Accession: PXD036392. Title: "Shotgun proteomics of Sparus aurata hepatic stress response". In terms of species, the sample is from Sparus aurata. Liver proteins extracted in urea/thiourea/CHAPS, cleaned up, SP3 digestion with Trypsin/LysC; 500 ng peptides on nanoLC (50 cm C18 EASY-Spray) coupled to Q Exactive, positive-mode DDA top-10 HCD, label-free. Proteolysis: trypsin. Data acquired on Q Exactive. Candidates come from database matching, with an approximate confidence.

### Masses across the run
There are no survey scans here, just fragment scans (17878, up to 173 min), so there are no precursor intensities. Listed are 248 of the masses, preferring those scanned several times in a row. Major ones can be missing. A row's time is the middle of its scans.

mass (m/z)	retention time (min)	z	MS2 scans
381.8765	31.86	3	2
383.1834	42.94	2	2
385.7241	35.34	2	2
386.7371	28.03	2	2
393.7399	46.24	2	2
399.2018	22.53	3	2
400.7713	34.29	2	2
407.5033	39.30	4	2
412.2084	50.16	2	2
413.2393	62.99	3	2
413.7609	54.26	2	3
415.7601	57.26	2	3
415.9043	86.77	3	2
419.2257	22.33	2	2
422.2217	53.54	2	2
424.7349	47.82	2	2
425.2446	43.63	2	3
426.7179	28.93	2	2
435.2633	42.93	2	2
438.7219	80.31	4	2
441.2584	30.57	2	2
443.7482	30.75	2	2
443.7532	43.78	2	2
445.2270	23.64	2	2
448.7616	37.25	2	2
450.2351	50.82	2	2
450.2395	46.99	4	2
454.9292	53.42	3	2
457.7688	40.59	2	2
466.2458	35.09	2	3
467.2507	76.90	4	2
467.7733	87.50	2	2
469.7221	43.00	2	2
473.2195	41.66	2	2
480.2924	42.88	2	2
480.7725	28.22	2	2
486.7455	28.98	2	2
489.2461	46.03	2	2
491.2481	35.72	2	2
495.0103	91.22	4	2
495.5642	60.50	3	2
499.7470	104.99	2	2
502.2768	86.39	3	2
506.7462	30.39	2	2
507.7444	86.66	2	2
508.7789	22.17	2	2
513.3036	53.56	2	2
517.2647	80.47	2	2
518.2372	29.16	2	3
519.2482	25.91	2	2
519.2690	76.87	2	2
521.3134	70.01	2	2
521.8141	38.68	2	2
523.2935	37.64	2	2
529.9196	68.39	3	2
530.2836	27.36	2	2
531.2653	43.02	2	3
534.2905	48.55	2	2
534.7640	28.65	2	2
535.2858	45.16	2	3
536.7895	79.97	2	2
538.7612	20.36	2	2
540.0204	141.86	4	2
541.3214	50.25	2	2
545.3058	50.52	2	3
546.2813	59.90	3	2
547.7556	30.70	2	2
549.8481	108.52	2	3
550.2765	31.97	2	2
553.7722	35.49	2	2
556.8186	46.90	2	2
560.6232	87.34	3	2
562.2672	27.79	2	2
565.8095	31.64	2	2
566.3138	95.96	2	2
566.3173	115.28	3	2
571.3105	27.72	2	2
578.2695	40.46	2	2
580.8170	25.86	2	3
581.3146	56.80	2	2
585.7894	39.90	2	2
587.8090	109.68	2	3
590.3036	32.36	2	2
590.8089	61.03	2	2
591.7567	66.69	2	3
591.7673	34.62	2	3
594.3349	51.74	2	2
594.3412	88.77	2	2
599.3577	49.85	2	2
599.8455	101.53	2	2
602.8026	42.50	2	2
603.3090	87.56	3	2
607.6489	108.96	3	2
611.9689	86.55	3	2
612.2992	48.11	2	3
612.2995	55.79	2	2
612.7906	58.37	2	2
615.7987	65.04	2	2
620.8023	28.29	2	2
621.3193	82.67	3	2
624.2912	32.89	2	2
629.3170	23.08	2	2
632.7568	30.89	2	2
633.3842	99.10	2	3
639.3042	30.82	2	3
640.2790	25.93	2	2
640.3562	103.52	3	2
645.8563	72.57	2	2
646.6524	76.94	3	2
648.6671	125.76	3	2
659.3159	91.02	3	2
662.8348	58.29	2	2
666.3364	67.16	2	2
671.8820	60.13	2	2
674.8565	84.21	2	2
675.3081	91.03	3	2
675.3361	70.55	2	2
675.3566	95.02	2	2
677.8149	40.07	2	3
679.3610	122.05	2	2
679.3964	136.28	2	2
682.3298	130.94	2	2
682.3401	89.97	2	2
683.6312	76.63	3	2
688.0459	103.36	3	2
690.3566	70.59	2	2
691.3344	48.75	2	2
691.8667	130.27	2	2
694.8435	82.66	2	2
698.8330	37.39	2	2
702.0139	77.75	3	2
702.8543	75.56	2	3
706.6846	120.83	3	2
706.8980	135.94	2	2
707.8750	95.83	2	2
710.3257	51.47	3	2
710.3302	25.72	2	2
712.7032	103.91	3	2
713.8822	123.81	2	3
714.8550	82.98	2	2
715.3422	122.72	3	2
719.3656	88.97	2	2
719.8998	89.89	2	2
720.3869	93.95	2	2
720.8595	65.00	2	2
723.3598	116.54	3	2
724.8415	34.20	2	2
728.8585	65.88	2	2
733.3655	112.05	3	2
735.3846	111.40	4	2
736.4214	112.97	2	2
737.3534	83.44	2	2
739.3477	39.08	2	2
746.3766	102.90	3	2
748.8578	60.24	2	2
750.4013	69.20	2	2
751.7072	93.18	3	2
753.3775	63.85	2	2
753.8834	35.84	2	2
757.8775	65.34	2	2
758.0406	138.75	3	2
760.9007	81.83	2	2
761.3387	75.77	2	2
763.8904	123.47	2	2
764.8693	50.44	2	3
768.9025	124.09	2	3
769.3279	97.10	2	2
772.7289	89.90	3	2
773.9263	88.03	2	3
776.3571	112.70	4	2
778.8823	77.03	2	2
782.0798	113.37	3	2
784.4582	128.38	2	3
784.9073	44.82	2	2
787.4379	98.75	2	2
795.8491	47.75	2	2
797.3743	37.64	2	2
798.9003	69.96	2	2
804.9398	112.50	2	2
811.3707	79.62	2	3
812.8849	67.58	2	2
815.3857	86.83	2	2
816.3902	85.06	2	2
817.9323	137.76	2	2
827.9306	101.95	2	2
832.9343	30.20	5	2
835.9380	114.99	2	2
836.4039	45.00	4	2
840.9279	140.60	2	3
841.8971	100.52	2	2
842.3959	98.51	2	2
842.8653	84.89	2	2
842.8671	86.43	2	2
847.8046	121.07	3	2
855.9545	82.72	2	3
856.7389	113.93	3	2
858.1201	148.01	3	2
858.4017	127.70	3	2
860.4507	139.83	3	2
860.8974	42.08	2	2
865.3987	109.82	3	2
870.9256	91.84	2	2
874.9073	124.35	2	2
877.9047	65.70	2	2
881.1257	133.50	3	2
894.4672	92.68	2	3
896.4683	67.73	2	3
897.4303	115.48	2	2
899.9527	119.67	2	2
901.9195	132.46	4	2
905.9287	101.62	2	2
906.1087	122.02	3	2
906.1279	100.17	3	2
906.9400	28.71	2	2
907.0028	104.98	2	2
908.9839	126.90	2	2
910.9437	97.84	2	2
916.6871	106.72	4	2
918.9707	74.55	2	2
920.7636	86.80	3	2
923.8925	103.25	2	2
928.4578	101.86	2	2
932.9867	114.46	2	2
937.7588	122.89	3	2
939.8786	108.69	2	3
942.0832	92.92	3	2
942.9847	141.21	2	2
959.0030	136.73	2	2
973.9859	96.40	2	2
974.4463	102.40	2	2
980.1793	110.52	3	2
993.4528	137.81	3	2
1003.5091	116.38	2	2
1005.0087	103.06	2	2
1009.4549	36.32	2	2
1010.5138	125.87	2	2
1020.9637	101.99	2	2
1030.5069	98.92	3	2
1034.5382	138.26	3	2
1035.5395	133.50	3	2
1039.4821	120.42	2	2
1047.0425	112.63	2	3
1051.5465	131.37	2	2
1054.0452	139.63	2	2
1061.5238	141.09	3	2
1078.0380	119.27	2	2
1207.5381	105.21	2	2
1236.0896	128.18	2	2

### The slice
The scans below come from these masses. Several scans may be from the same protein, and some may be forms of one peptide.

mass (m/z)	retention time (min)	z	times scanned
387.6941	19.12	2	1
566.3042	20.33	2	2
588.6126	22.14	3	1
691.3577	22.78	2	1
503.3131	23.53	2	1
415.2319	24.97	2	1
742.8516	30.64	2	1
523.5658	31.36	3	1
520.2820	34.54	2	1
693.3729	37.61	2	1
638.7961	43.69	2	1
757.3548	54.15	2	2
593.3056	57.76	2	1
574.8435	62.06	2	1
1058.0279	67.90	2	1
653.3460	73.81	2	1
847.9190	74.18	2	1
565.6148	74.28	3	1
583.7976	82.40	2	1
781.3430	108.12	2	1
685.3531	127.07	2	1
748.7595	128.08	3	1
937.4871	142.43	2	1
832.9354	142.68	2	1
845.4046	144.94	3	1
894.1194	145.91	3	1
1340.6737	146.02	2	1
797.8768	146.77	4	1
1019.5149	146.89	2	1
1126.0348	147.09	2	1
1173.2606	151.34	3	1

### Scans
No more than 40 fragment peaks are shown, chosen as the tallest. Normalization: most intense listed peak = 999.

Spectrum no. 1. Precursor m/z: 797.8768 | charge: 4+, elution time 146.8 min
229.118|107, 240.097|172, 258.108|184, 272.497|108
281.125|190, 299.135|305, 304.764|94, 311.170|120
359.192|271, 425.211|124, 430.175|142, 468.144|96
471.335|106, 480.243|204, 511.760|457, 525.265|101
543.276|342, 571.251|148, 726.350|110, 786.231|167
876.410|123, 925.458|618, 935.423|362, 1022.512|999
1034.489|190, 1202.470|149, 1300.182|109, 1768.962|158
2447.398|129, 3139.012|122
Peptide call: NPVNYFAEVEQLAFDPSNMPPGVEPSPDK
Confidence: strong
Runners-up: -
From: Catalase (CAT, M9P0A8)
Fragment assignments:
ion	m/z
internal EV	229.12
internal EQ-H2O	240.10
internal EQ	258.11
internal PSN-H2O	281.13
internal PSN	299.14
b3	311.17
y3	359.19
b4	425.21
internal PSNM	430.18
internal PPGVE	480.24
y10++	511.76
y5-H2O	525.27
y5	543.28
b5-NH3	571.25
y14++	726.35
y9	925.46
b8	935.42
y10	1022.51
b9	1034.49

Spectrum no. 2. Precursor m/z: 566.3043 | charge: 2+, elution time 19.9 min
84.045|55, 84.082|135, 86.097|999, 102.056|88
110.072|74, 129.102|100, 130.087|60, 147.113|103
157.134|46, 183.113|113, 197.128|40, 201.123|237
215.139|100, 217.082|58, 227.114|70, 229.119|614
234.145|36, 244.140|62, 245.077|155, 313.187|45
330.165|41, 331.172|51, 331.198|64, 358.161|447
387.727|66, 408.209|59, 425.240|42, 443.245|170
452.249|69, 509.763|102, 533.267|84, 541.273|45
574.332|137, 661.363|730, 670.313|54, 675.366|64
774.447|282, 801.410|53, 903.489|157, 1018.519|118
Peptide call: IDEISSRPSK
Confidence: very strong
Runners-up: -
From: Apoptosis-inducing factor 1, mitochondrial (AIFM1, A0A671W916)
Fragment assignments:
ion	m/z
imm. E-H2O	84.05
imm. K-NH3	84.08
imm. L/I	86.10
imm. E	102.06
y1-H2O	129.10
y1-NH3	130.09
y1	147.11
a2	201.12
internal DE-CO	217.08
b2	229.12
y2	234.15
internal SR	244.14
internal DE	245.08
y3-H2O	313.19
a3	330.17
internal SSR	331.17
y3	331.20
b3	358.16
y7++	387.73
y8-H2O++	443.25
y8++	452.25
y9++	509.76
y5	574.33
y6	661.36
y7	774.45
b7	801.41
y8	903.49
y9	1018.52

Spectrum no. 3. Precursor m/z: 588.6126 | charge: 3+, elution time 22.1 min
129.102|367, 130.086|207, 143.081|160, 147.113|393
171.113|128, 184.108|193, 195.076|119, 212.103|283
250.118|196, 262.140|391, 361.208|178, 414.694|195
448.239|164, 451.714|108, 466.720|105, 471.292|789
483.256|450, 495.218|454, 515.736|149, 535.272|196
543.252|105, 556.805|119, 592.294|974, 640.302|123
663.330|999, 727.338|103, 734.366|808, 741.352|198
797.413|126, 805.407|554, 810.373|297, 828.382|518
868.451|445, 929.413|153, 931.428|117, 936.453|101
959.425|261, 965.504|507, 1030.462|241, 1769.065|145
Peptide call: TPQREESMAAAGSSVDK
Confidence: very strong
Runners-up: -
From: Protein odr-4 homolog (ODR4, A0A671UUH3)
Fragment assignments:
ion	m/z
y1-H2O	129.10
y1-NH3	130.09
internal AA	143.08
y1	147.11
a2	171.11
y2	262.14
y3	361.21
b7++	414.69
y4	448.24
b9++	515.74
y5	535.27
internal QREE	543.25
y6	592.29
internal PQREE	640.30
y7	663.33
internal PQREES	727.34
y8	734.37
b6	741.35
y9	805.41
b7-H2O	810.37
b7	828.38
a8	931.43
y10	936.45
b8	959.43
b9	1030.46

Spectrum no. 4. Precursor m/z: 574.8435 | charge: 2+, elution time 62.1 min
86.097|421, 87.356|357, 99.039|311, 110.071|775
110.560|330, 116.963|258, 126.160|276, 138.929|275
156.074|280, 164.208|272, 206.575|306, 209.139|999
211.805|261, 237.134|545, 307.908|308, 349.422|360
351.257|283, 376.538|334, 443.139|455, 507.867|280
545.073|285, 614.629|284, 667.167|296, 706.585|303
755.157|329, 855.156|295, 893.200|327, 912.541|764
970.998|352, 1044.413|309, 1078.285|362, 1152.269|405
Peptide call: HVPALLLETR
Confidence: weak
Runners-up: -
From: Acetoacetyl-CoA synthetase (AACS, A0A671VLG2), if the peptide is right
Fragment assignments:
ion	m/z
imm. L/I	86.10
imm. H	110.07
a2	209.14
b2	237.13
y8	912.54

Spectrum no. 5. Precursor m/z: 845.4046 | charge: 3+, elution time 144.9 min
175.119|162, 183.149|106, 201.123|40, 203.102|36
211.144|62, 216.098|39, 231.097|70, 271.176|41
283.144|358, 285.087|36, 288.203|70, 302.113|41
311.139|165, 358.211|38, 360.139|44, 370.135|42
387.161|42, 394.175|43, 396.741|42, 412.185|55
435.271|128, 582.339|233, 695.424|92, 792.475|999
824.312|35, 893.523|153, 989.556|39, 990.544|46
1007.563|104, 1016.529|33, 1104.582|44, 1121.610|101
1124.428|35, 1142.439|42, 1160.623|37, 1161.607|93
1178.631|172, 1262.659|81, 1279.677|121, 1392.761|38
Peptide call: FYTEEGNWDLTGNNTPIFFIR
Confidence: very strong
Runners-up: -
From: Catalase (CAT, M9P0A8)
Fragment assignments:
ion	m/z
y1	175.12
internal PI-CO	183.15
internal TE-CO	203.10
internal PI	211.14
internal NT	216.10
internal TE	231.10
y2-NH3	271.18
a2	283.14
y2	288.20
internal WD	302.11
b2	311.14
internal PIF	358.21
internal TEE	360.14
internal TGNN	387.16
b3-H2O	394.18
y6++	396.74
b3	412.19
y3	435.27
y4	582.34
y5	695.42
y6	792.48
b7-NH3	824.31
y7	893.52
y8-H2O	989.56
y8-NH3	990.54
y8	1007.56
y9-NH3	1104.58
y9	1121.61
b9-H2O	1124.43
b9	1142.44
y10-H2O	1160.62
y10-NH3	1161.61
y10	1178.63
y11-NH3	1262.66
y11	1279.68
y12	1392.76

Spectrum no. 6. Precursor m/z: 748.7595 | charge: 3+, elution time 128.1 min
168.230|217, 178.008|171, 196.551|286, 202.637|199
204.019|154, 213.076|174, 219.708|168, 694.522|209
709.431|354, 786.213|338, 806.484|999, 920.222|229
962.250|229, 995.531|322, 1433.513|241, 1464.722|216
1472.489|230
Peptide call: EAGVHAFLGIPFAKPPVGPALR
Confidence: weak
Runners-up: -
From: a variant or close relative of Carboxylesterase type B domain-containing protein (A0A671U713), if the peptide is right
Fragment assignments:
ion	m/z
y7	709.43
y8	806.48
b10	995.53

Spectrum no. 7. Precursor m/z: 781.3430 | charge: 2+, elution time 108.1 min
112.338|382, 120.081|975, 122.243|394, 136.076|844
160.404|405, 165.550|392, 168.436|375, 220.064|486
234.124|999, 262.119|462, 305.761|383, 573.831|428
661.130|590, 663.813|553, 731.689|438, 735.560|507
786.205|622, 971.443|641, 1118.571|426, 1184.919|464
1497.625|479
Peptide call: NFDDVYDSWSSVK
Confidence: weak
Runners-up: -
From: Alpha-galactosidase (GLA, A0A671X670), if the peptide is right
Fragment assignments:
ion	m/z
imm. F	120.08
imm. Y	136.08
a2	234.12
b2	262.12
y8	971.44

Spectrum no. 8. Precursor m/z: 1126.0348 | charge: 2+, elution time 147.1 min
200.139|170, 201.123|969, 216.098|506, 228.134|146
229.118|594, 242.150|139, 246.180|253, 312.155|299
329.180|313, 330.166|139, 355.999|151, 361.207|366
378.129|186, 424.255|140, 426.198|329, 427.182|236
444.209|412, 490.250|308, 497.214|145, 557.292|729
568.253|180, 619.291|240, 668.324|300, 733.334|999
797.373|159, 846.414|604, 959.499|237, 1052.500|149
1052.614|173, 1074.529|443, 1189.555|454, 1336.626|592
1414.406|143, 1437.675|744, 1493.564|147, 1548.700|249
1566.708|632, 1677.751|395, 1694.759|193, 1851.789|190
Peptide call: DITNLQETFDDIINEEDVK
Confidence: very strong
Runners-up: -
From: C3/C5 convertase (LOC115594248, A0A671VIF6)
Fragment assignments:
ion	m/z
internal NL-CO	200.14
a2	201.12
internal TN	216.10
internal NL	228.13
b2	229.12
internal LQ	242.15
y2	246.18
b3-H2O	312.16
internal ITN	329.18
b3	330.17
y3	361.21
internal FDD	378.13
b4-H2O	426.20
b4-NH3	427.18
b4	444.21
y4	490.25
b5	557.29
y5	619.29
b6-NH3	668.32
y6	733.33
b7-NH3	797.37
y7	846.41
y8	959.50
y9	1074.53
y10	1189.56
y11	1336.63
y12	1437.68
y13-H2O	1548.70
y13	1566.71
y14-NH3	1677.75
y14	1694.76

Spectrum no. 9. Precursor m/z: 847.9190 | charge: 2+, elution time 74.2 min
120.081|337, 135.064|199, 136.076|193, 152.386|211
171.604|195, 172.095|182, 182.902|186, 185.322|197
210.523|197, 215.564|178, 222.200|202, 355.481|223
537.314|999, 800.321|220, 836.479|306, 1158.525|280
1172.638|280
Peptide call: VETNYDHWLPPPAR
Confidence: weak
Runners-up: -
From: N-acylethanolamine-hydrolyzing acid amidase (LOC115582598, A0A671X4U9), if the peptide is right
Fragment assignments:
ion	m/z
imm. Y	136.08
y5	537.31
y7	836.48
b9	1158.53

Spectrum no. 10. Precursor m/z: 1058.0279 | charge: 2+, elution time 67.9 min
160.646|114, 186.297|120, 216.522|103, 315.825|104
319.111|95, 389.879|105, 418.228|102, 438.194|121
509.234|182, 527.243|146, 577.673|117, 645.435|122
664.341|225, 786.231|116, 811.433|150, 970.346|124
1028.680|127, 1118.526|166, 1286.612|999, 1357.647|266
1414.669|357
Peptide call: LSTGATGLGAPANGPADAGPYTR
Confidence: weak
Runners-up: -
From: Chitotriosidase-1 (LOC115583589, A0A671V7Y3), if the peptide is right
Fragment assignments:
ion	m/z
internal PADAGP	509.23
y6	664.34
b10-H2O	811.43
y11	1118.53
y13	1286.61
y14	1357.65
y15	1414.67

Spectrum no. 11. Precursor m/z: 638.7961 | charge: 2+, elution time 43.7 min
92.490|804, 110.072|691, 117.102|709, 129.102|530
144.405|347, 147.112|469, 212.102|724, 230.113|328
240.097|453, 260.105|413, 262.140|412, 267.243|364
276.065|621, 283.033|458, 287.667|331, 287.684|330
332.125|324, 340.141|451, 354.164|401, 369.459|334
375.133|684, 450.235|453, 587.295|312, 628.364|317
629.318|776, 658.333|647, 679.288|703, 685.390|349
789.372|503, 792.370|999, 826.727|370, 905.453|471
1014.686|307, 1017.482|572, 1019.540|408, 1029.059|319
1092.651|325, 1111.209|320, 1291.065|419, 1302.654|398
Peptide call: VC[Carbamidomethyl]DLMAHMATK
Confidence: very strong
Runners-up: -
From: Glyceraldehyde-3-phosphate dehydrogenase (GAPDH, A0A671WIK2)
Fragment assignments:
ion	m/z
imm. H	110.07
y1-H2O	129.10
y1	147.11
b2	260.11
internal MAH	340.14
b3	375.13
y4	450.24
y5	587.30
y6	658.33
y7	789.37
y9	1017.48

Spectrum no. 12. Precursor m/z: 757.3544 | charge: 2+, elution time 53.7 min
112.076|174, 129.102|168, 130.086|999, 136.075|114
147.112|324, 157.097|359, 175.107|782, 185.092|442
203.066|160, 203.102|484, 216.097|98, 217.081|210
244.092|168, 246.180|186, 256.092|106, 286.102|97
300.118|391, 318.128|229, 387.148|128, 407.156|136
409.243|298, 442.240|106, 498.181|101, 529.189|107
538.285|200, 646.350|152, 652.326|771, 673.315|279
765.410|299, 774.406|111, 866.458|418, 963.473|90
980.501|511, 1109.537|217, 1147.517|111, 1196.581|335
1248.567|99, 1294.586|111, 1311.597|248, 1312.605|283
Peptide call: TTDSENTINEYVK
Confidence: very strong
Runners-up: -
From: Thyroxine-binding globulin (LOC115581111, A0A671VW10)
Fragment assignments:
ion	m/z
y1-H2O	129.10
y1-NH3	130.09
imm. Y	136.08
y1	147.11
a2	175.11
b2-H2O	185.09
internal DS	203.07
b2	203.10
internal NT	216.10
internal TD	217.08
internal EN	244.09
y2	246.18
b3-H2O	300.12
b3	318.13
b4-H2O	387.15
internal NEY	407.16
y3	409.24
y4	538.29
y5	652.33
y6	765.41
y7	866.46
y8-NH3	963.47
y8	980.50
y9	1109.54
y10	1196.58
y11-NH3	1294.59
y11	1311.60
y11 isotope	1312.61

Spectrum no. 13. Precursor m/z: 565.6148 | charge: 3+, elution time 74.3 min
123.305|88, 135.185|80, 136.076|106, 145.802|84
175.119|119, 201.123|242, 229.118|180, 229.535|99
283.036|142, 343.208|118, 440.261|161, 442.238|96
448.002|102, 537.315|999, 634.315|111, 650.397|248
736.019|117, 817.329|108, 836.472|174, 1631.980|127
Peptide call: VETNYDHWLPPPAR
Confidence: very strong
Runners-up: -
From: N-acylethanolamine-hydrolyzing acid amidase (LOC115582598, A0A671X4U9)
Fragment assignments:
ion	m/z
imm. Y	136.08
y1	175.12
a2	201.12
b2	229.12
y3	343.21
y4	440.26
y5	537.32
y6	650.40
y7	836.47

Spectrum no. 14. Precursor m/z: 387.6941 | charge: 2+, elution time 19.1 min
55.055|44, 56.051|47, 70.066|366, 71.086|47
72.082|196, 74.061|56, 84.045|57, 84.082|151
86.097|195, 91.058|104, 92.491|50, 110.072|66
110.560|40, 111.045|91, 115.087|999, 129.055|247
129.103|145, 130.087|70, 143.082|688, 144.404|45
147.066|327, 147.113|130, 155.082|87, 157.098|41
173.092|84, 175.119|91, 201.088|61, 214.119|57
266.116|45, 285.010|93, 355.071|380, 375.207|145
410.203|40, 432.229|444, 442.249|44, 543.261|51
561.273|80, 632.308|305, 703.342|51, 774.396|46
Peptide call: AAAEGPMK
Confidence: very strong
Runners-up: -
From: Glyceraldehyde-3-phosphate dehydrogenase (GAPDH, A0A671WIK2)
Fragment assignments:
ion	m/z
imm. P	70.07
imm. E-H2O	84.05
imm. K-NH3	84.08
a2	115.09
y1-H2O	129.10
y1-NH3	130.09
b2	143.08
y1	147.11
internal GP	155.08
internal AE-CO	173.09
internal AE	201.09
b3	214.12
y3	375.21
y4	432.23
y5-H2O	543.26
y5	561.27
y6	632.31
y7	703.34

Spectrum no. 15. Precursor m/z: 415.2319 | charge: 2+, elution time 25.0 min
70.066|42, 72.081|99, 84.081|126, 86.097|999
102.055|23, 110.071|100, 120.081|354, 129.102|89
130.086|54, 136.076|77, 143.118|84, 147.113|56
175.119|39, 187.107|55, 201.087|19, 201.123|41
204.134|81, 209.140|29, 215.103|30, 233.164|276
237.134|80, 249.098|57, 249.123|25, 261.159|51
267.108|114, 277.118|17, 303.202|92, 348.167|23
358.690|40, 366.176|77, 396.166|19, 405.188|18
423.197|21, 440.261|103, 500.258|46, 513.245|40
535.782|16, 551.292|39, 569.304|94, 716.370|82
Peptide call: LFEHVGK
Confidence: very strong
Runners-up: -
From: Catalase (CAT, M9P0A8)
Fragment assignments:
ion	m/z
imm. V	72.08
imm. K-NH3	84.08
imm. L/I	86.10
imm. E	102.06
imm. H	110.07
imm. F	120.08
y1-H2O	129.10
y1-NH3	130.09
y1	147.11
y2-NH3	187.11
y2	204.13
internal HV-CO	209.14
a2	233.16
internal HV	237.13
internal EH-H2O	249.10
internal FE-CO	249.12
b2	261.16
internal EH	267.11
internal FE	277.12
y3	303.20
internal EHV-H2O	348.17
y6++	358.69
internal EHV	366.18
internal EHVG	423.20
y4	440.26
internal FEHV	513.25
y5-H2O	551.29
y5	569.30
y6	716.37

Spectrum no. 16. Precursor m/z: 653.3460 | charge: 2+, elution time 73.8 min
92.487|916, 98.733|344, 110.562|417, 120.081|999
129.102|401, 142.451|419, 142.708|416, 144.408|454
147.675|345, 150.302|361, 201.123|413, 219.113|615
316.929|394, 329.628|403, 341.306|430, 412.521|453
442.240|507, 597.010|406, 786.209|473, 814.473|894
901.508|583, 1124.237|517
Peptide call: unidentified

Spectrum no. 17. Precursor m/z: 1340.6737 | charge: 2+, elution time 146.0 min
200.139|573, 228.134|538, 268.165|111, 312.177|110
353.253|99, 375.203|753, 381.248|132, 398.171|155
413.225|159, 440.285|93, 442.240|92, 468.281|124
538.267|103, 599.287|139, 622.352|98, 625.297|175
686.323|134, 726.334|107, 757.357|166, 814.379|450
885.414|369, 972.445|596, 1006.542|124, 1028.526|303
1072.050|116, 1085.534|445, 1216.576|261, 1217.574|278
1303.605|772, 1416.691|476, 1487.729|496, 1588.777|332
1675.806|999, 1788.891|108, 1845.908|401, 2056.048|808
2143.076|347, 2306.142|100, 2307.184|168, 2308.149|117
Peptide call: NIFYSPLGISTALSMLSAGASGETHR
Confidence: very strong
Runners-up: -
From: Serpin peptidase inhibitor, clade A (alpha-1 antiproteinase, antitrypsin), member 1 (SERPINA4, A0A671VHN9)
Fragment assignments:
ion	m/z
a2	200.14
b2	228.13
internal PLG	268.17
y2	312.18
b3	375.20
internal PLGI	381.25
internal FYS	398.17
y3	413.23
internal PLGIS	468.28
b4	538.27
y5	599.29
b5	625.30
y6	686.32
y7	757.36
y8	814.38
y9	885.41
y10	972.45
y21++	1028.53
y22++	1072.05
y11	1085.53
y12	1216.58
y12 isotope	1217.57
y13	1303.61
y14	1416.69
y15	1487.73
y16	1588.78
y17	1675.81
y18	1788.89
y19	1845.91
y21	2056.05
y22	2143.08
y23	2306.14

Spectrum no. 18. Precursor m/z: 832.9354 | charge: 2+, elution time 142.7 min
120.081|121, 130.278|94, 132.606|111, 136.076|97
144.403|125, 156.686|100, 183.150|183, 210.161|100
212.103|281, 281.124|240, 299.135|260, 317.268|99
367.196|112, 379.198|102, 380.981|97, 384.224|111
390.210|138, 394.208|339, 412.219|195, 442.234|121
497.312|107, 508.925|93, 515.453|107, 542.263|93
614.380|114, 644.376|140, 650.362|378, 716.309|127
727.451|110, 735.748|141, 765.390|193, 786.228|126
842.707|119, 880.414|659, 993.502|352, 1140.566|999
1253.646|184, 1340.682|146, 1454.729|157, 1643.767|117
Peptide call: IPNSIFIDDFLASGR
Confidence: very strong
Runners-up: -
From: Acetoacetyl-CoA synthetase (AACS, A0A671VLG2)
Fragment assignments:
ion	m/z
imm. F	120.08
a2	183.15
internal PN	212.10
internal PNS-H2O	281.12
internal PNS	299.14
a4	384.22
y4	390.21
b4-H2O	394.21
b4	412.22
y6	650.36
y7	765.39
y8	880.41
y9	993.50
y10	1140.57
y11	1253.65
y12	1340.68
y13	1454.73

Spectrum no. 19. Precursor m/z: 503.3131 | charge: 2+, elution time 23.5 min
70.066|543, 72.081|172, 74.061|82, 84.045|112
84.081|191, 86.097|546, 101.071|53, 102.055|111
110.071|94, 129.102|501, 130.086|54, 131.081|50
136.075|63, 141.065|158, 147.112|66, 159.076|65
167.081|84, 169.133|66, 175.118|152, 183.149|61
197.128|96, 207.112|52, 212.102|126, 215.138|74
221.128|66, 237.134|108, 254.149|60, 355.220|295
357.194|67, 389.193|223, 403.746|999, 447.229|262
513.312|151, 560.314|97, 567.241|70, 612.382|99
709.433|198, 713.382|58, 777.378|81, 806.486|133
Peptide call: AKPPVGPALR
Confidence: very strong
Runners-up: -
From: Carboxylesterase type B domain-containing protein (A0A671U713)
Fragment assignments:
ion	m/z
imm. P	70.07
imm. V	72.08
imm. K-NH3	84.08
imm. L/I	86.10
internal PV-CO	169.13
y1	175.12
internal PV	197.13
internal PVG	254.15
y7++	355.22
y8++	403.75
y5	513.31
y6	612.38
y7	709.43
y8	806.49

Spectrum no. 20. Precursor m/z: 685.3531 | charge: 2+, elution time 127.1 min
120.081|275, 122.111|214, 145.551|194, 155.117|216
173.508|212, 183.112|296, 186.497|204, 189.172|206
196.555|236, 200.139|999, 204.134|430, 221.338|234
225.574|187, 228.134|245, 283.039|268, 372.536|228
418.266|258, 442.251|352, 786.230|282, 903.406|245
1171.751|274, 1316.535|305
Peptide call: NLDFDTFVTIGK
Confidence: strong
Runners-up: -
From: Carboxylesterase type B domain-containing protein (A0A671U713)
Fragment assignments:
ion	m/z
imm. F	120.08
a2	200.14
y2	204.13
b2	228.13
y4	418.27

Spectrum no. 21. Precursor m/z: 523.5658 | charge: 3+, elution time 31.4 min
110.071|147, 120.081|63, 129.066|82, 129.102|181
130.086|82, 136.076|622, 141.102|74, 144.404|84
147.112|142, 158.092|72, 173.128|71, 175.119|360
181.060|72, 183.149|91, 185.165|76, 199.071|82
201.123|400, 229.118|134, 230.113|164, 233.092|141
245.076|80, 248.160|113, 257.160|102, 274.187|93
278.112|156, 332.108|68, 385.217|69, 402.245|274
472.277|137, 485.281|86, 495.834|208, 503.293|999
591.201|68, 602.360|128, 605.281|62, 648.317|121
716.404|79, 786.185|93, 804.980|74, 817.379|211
Peptide call: YNSEDEDNVTQVR
Confidence: very strong
Runners-up: -
From: Catalase (CAT, M9P0A8)
Fragment assignments:
ion	m/z
imm. Y	136.08
y1-NH3	158.09
internal VT-CO	173.13
y1	175.12
internal VT	201.12
internal TQ	230.11
internal ED	245.08
y2-NH3	257.16
y2	274.19
b2	278.11
internal SED	332.11
y3-NH3	385.22
y3	402.25
y4-H2O	485.28
y4	503.29
b5-H2O	591.20
y5	602.36
y6	716.40

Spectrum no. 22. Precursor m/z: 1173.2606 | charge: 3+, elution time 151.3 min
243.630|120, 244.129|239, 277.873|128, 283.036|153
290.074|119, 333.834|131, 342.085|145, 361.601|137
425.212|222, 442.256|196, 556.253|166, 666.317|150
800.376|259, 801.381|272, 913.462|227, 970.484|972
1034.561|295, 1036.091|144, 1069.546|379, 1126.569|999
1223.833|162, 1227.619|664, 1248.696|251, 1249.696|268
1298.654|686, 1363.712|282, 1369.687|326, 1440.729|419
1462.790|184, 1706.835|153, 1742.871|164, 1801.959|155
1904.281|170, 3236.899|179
Peptide call: LAVSEVVHQATLDVDEAGATAAAATGVGIMLMSYR
Confidence: strong
Runners-up: -
From: Thyroxine-binding globulin (LOC115581111, A0A671VW10)
Fragment assignments:
ion	m/z
internal ATA	244.13
y3	425.21
y4	556.25
y6	800.38
y7	913.46
y8	970.48
b10	1034.56
y9	1069.55
y10	1126.57
y11	1227.62
b12	1248.70
b12 isotope	1249.70
y12	1298.65
b13	1363.71
y13	1369.69
y14	1440.73
b14	1462.79
b16	1706.84

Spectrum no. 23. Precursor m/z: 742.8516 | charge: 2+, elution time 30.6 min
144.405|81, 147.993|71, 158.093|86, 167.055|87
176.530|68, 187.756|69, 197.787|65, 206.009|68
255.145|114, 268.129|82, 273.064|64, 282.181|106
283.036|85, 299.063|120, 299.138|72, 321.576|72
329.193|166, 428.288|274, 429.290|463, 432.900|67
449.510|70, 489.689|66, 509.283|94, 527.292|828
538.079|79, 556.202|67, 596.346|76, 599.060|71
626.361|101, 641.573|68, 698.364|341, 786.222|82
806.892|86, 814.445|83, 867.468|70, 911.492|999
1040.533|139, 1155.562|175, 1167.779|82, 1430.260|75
Peptide call: GSNADEPSTVPTPGR
Confidence: very strong
Runners-up: -
From: HBS1-like protein (HBS1L, A0A671W8W9)
Fragment assignments:
ion	m/z
y1-NH3	158.09
y3	329.19
y5-H2O	509.28
y5	527.29
b6-H2O	556.20
y6	626.36
y8	814.45
y9	911.49
y10	1040.53
y11	1155.56

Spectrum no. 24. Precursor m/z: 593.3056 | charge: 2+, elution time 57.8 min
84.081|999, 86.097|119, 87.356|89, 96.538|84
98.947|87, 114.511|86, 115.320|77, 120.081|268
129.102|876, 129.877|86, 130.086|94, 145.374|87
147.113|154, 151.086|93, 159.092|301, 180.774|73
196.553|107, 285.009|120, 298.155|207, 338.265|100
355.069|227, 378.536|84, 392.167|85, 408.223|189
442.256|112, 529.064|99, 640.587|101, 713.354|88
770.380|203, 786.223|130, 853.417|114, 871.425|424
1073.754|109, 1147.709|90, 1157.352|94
Peptide call: KWTGSAFGGFK
Confidence: very strong
Runners-up: -
From: Alcohol dehydrogenase 1-like (LOC115566408, A0A671WYC0)
Fragment assignments:
ion	m/z
imm. K-NH3	84.08
imm. F	120.08
y1-H2O	129.10
y1-NH3	130.09
y1	147.11
imm. W	159.09
b2-NH3	298.16
y4	408.22
y7	713.35
y8	770.38
y9-H2O	853.42
y9	871.43

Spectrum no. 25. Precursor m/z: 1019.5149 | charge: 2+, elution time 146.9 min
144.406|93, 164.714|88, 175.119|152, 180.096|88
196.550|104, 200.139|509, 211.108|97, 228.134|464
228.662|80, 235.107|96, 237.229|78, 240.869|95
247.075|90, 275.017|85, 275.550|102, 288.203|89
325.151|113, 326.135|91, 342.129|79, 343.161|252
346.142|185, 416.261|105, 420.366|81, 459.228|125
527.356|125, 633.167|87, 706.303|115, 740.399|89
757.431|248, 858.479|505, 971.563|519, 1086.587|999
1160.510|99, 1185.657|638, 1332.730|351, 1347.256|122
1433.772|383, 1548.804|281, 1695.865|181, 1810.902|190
Peptide call: NLDFDTFVDLTNNLQLR
Confidence: very strong
Runners-up: -
From: Carboxylesterase type B domain-containing protein (A0A671U713)
Fragment assignments:
ion	m/z
y1	175.12
a2	200.14
b2-NH3	211.11
b2	228.13
y2	288.20
b3-H2O	325.15
b3-NH3	326.14
b3	343.16
y3	416.26
b6	706.30
y6-NH3	740.40
y6	757.43
y7	858.48
y8	971.56
y9	1086.59
y10	1185.66
y11	1332.73
y12	1433.77
y13	1548.80
y14	1695.87
y15	1810.90

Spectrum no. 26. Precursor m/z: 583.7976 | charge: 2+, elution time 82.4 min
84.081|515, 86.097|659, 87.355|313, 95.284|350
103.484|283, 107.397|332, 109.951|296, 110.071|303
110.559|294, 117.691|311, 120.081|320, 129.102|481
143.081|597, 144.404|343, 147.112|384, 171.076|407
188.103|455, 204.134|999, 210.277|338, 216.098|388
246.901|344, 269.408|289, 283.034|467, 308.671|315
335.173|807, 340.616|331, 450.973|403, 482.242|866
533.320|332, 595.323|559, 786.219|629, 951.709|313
Peptide call: NTENILFMGK
Confidence: very strong
Runners-up: -
From: Thyroxine-binding globulin (LOC115581111, A0A671VW10)
Fragment assignments:
ion	m/z
imm. K-NH3	84.08
imm. L/I	86.10
imm. F	120.08
y1-H2O	129.10
y1	147.11
a2	188.10
y2	204.13
b2	216.10
y3	335.17
y4	482.24
y5	595.32

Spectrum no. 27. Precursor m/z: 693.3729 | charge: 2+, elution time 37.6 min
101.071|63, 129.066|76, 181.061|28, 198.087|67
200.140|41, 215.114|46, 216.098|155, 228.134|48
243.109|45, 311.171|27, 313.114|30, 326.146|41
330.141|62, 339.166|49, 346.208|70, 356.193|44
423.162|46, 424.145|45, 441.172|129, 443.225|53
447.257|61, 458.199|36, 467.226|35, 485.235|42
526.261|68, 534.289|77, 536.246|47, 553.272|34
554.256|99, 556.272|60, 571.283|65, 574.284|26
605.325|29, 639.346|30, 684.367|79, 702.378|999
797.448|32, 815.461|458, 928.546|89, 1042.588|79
Peptide call: GASQNIIPASTGAAK
Confidence: very strong
Runners-up: -
From: Glyceraldehyde-3-phosphate dehydrogenase (GAPDH, A0A671WIK2)
Fragment assignments:
ion	m/z
a2	101.07
b2	129.07
b3-H2O	198.09
y2-H2O	200.14
internal QN-CO	215.11
b3	216.10
internal NI	228.13
internal QN	243.11
b4-H2O	326.15
internal SQN	330.14
y4	346.21
internal QNI	356.19
b5-NH3	441.17
internal SQNI	443.23
y5	447.26
b5	458.20
internal PASTGA	485.24
y6	534.29
b6-H2O	553.27
b6-NH3	554.26
b6	571.28
y7	605.33
b7	684.37
y8	702.38
y9-H2O	797.45
y9	815.46
y10	928.55
y11	1042.59

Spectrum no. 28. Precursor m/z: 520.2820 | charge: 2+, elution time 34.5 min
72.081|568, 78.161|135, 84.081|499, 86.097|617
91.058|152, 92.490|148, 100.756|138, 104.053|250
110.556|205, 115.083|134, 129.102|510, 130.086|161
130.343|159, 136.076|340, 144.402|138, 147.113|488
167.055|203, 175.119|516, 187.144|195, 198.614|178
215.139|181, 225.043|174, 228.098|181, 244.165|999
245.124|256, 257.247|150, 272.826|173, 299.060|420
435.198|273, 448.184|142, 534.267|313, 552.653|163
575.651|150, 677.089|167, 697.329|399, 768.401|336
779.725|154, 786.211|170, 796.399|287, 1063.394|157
Peptide call: RYDVYVPK
Confidence: very strong
Runners-up: -
From: Thyroxine-binding globulin (LOC115581111, A0A671VW10)
Fragment assignments:
ion	m/z
imm. V	72.08
imm. K-NH3	84.08
y1-H2O	129.10
y1-NH3	130.09
imm. Y	136.08
y1	147.11
y2	244.17
b3	435.20
b4	534.27
b5	697.33
a6	768.40
b6	796.40

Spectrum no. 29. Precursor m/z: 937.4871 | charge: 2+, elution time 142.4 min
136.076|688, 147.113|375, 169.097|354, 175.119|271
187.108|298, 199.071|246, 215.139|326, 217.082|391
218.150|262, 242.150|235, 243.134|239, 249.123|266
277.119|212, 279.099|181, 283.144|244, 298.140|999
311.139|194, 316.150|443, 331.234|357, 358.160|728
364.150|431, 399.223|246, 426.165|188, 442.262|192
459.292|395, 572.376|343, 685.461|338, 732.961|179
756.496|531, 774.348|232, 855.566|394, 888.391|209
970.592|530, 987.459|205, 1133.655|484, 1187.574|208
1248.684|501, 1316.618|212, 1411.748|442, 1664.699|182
Peptide call: VSEFYDYDVALIQLAK
Confidence: very strong
Runners-up: -
From: C3/C5 convertase (LOC115594248, A0A671VIF6)
Fragment assignments:
ion	m/z
imm. Y	136.08
y1	147.11
b2-H2O	169.10
b2	187.11
internal SE-H2O	199.07
internal SE	217.08
y2	218.15
internal IQ	242.15
internal EF-CO	249.12
internal EF	277.12
internal YD	279.10
internal FY-CO	283.14
b3-H2O	298.14
internal FY	311.14
b3	316.15
y3	331.23
internal SEF	364.15
internal DVAL	399.22
internal FYD	426.17
y4-NH3	442.26
y4	459.29
y5	572.38
y6	685.46
y7	756.50
y8	855.57
y9	970.59
y10	1133.66
y11	1248.68
y12	1411.75

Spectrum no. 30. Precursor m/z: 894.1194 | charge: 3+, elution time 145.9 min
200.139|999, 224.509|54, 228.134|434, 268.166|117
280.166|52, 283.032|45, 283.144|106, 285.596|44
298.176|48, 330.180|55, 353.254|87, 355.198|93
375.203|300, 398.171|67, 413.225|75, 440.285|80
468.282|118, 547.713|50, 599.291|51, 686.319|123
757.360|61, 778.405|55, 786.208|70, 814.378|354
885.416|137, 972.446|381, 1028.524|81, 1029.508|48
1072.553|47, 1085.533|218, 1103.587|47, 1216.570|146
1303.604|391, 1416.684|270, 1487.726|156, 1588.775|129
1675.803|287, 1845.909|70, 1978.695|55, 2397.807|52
Same neutral mass as scan 17, at another charge and at about the same time. The peaks in common include scan 17's y12, y13, y14, y15, y16, y17, y19 and y21++.
Peptide call: NIFYSPLGISTALSMLSAGASGETHR
Confidence: very strong
Runners-up: -
From: Serpin peptidase inhibitor, clade A (alpha-1 antiproteinase, antitrypsin), member 1 (SERPINA4, A0A671VHN9)
Fragment assignments:
ion	m/z
a2	200.14
b2	228.13
internal PLG	268.17
internal SPL-H2O	280.17
internal SPL	298.18
internal SPLG	355.20
b3	375.20
internal FYS	398.17
y3	413.23
internal PLGIS	468.28
y5	599.29
y6	686.32
y7	757.36
y8	814.38
y9	885.42
y10	972.45
y21++	1028.52
y11	1085.53
y12	1216.57
y13	1303.60
y14	1416.68
y15	1487.73
y16	1588.78
y17	1675.80
y19	1845.91

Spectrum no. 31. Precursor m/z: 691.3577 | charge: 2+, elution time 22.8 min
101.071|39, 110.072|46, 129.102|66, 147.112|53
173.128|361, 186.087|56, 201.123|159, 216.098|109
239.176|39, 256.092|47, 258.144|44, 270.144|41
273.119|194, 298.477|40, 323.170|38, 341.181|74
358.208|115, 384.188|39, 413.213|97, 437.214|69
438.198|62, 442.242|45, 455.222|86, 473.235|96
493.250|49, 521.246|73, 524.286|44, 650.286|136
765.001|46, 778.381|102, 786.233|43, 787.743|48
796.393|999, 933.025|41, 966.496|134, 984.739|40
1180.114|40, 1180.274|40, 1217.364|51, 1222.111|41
Peptide call: SLSQGIPSAQHEK
Confidence: very strong
Runners-up: -
From: Very long-chain specific acyl-CoA dehydrogenase, mitochondrial (ACADVL, A0A671WET0)
Fragment assignments:
ion	m/z
imm. Q	101.07
imm. H	110.07
y1-H2O	129.10
y1	147.11
a2	173.13
internal QG	186.09
b2	201.12
internal SQ	216.10
y2-H2O	258.14
b3-H2O	270.14
internal SQG	273.12
internal PSAQ	384.19
y3	413.21
b5-H2O	455.22
b5	473.24
internal PSAQH	521.25
internal PSAQHE	650.29
y7-H2O	778.38
y7	796.39
y9	966.50

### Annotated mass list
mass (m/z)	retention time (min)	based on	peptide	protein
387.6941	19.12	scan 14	AAAEGPMK	GAPDH
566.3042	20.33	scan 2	IDEISSRPSK	AIFM1
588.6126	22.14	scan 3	TPQREESMAAAGSSVDK	ODR4
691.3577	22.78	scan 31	SLSQGIPSAQHEK	ACADVL
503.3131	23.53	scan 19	AKPPVGPALR	Carboxylesterase type B domain-containing protein (A0A671U713)
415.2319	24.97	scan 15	LFEHVGK	CAT
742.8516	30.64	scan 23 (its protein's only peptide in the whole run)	GSNADEPSTVPTPGR	HBS1L (rests on one peptide)
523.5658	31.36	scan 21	YNSEDEDNVTQVR	CAT
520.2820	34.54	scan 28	RYDVYVPK	Thyroxine-binding globulin (A0A671VW10)
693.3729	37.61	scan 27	GASQNIIPASTGAAK	GAPDH
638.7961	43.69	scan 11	VC[Carbamidomethyl]DLMAHMATK	GAPDH
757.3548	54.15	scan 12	TTDSENTINEYVK	Thyroxine-binding globulin (A0A671VW10)
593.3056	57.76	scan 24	KWTGSAFGGFK	Alcohol dehydrogenase 1-like (A0A671WYC0)
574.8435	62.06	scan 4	HVPALLLETR (uncertain)	AACS, if the peptide is right
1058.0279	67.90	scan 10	LSTGATGLGAPANGPADAGPYTR (uncertain)	Chitotriosidase-1 (A0A671V7Y3), if the peptide is right
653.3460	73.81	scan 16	unassigned	-
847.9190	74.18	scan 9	VETNYDHWLPPPAR (uncertain)	N-acylethanolamine-hydrolyzing acid amidase (A0A671X4U9), if the peptide is right
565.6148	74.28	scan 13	VETNYDHWLPPPAR	N-acylethanolamine-hydrolyzing acid amidase (A0A671X4U9)
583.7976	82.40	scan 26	NTENILFMGK	Thyroxine-binding globulin (A0A671VW10)
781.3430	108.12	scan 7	NFDDVYDSWSSVK (uncertain)	GLA, if the peptide is right
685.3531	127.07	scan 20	NLDFDTFVTIGK	Carboxylesterase type B domain-containing protein (A0A671U713)
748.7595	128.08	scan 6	EAGVHAFLGIPFAKPPVGPALR (uncertain)	a variant or close relative of Carboxylesterase type B domain-containing protein (A0A671U713), if the peptide is right
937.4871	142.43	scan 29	VSEFYDYDVALIQLAK	C3/C5 convertase (A0A671VIF6)
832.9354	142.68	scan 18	IPNSIFIDDFLASGR	AACS
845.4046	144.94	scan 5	FYTEEGNWDLTGNNTPIFFIR	CAT
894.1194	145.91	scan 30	NIFYSPLGISTALSMLSAGASGETHR	SERPINA4
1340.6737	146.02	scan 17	NIFYSPLGISTALSMLSAGASGETHR	SERPINA4
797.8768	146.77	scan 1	NPVNYFAEVEQLAFDPSNMPPGVEPSPDK	CAT
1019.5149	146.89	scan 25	NLDFDTFVDLTNNLQLR	Carboxylesterase type B domain-containing protein (A0A671U713)
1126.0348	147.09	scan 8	DITNLQETFDDIINEEDVK	C3/C5 convertase (A0A671VIF6)
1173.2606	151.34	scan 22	LAVSEVVHQATLDVDEAGATAAAATGVGIMLMSYR	Thyroxine-binding globulin (A0A671VW10)

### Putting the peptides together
- Scans 1, 5, 15 and 21: 4 peptides of Catalase (CAT, M9P0A8). These scans cover residues 99-105, 136-156, 321-349 and 432-444 of its 529 residues.
- Scans 8 and 29: 2 peptides of C3/C5 convertase (LOC115594248, A0A671VIF6). These scans cover residues 449-467 and 564-579 of its 765 residues.
- Scans 11, 14 and 27: 3 peptides of Glyceraldehyde-3-phosphate dehydrogenase (GAPDH, A0A671WIK2). These scans cover residues 199-213, 262-269 and 322-332 of its 333 residues.
- Scans 12, 22, 26 and 28: 4 peptides of Thyroxine-binding globulin (LOC115581111, A0A671VW10). These scans cover residues 170-182, 301-308, 345-379 and 398-407 of its 414 residues.
- Scans 19, 20 and 25: 3 peptides of Carboxylesterase type B domain-containing protein (A0A671U713). These scans cover residues 183-194, 476-485 and 707-723 of its 976 residues. Scan 6 may belong here too.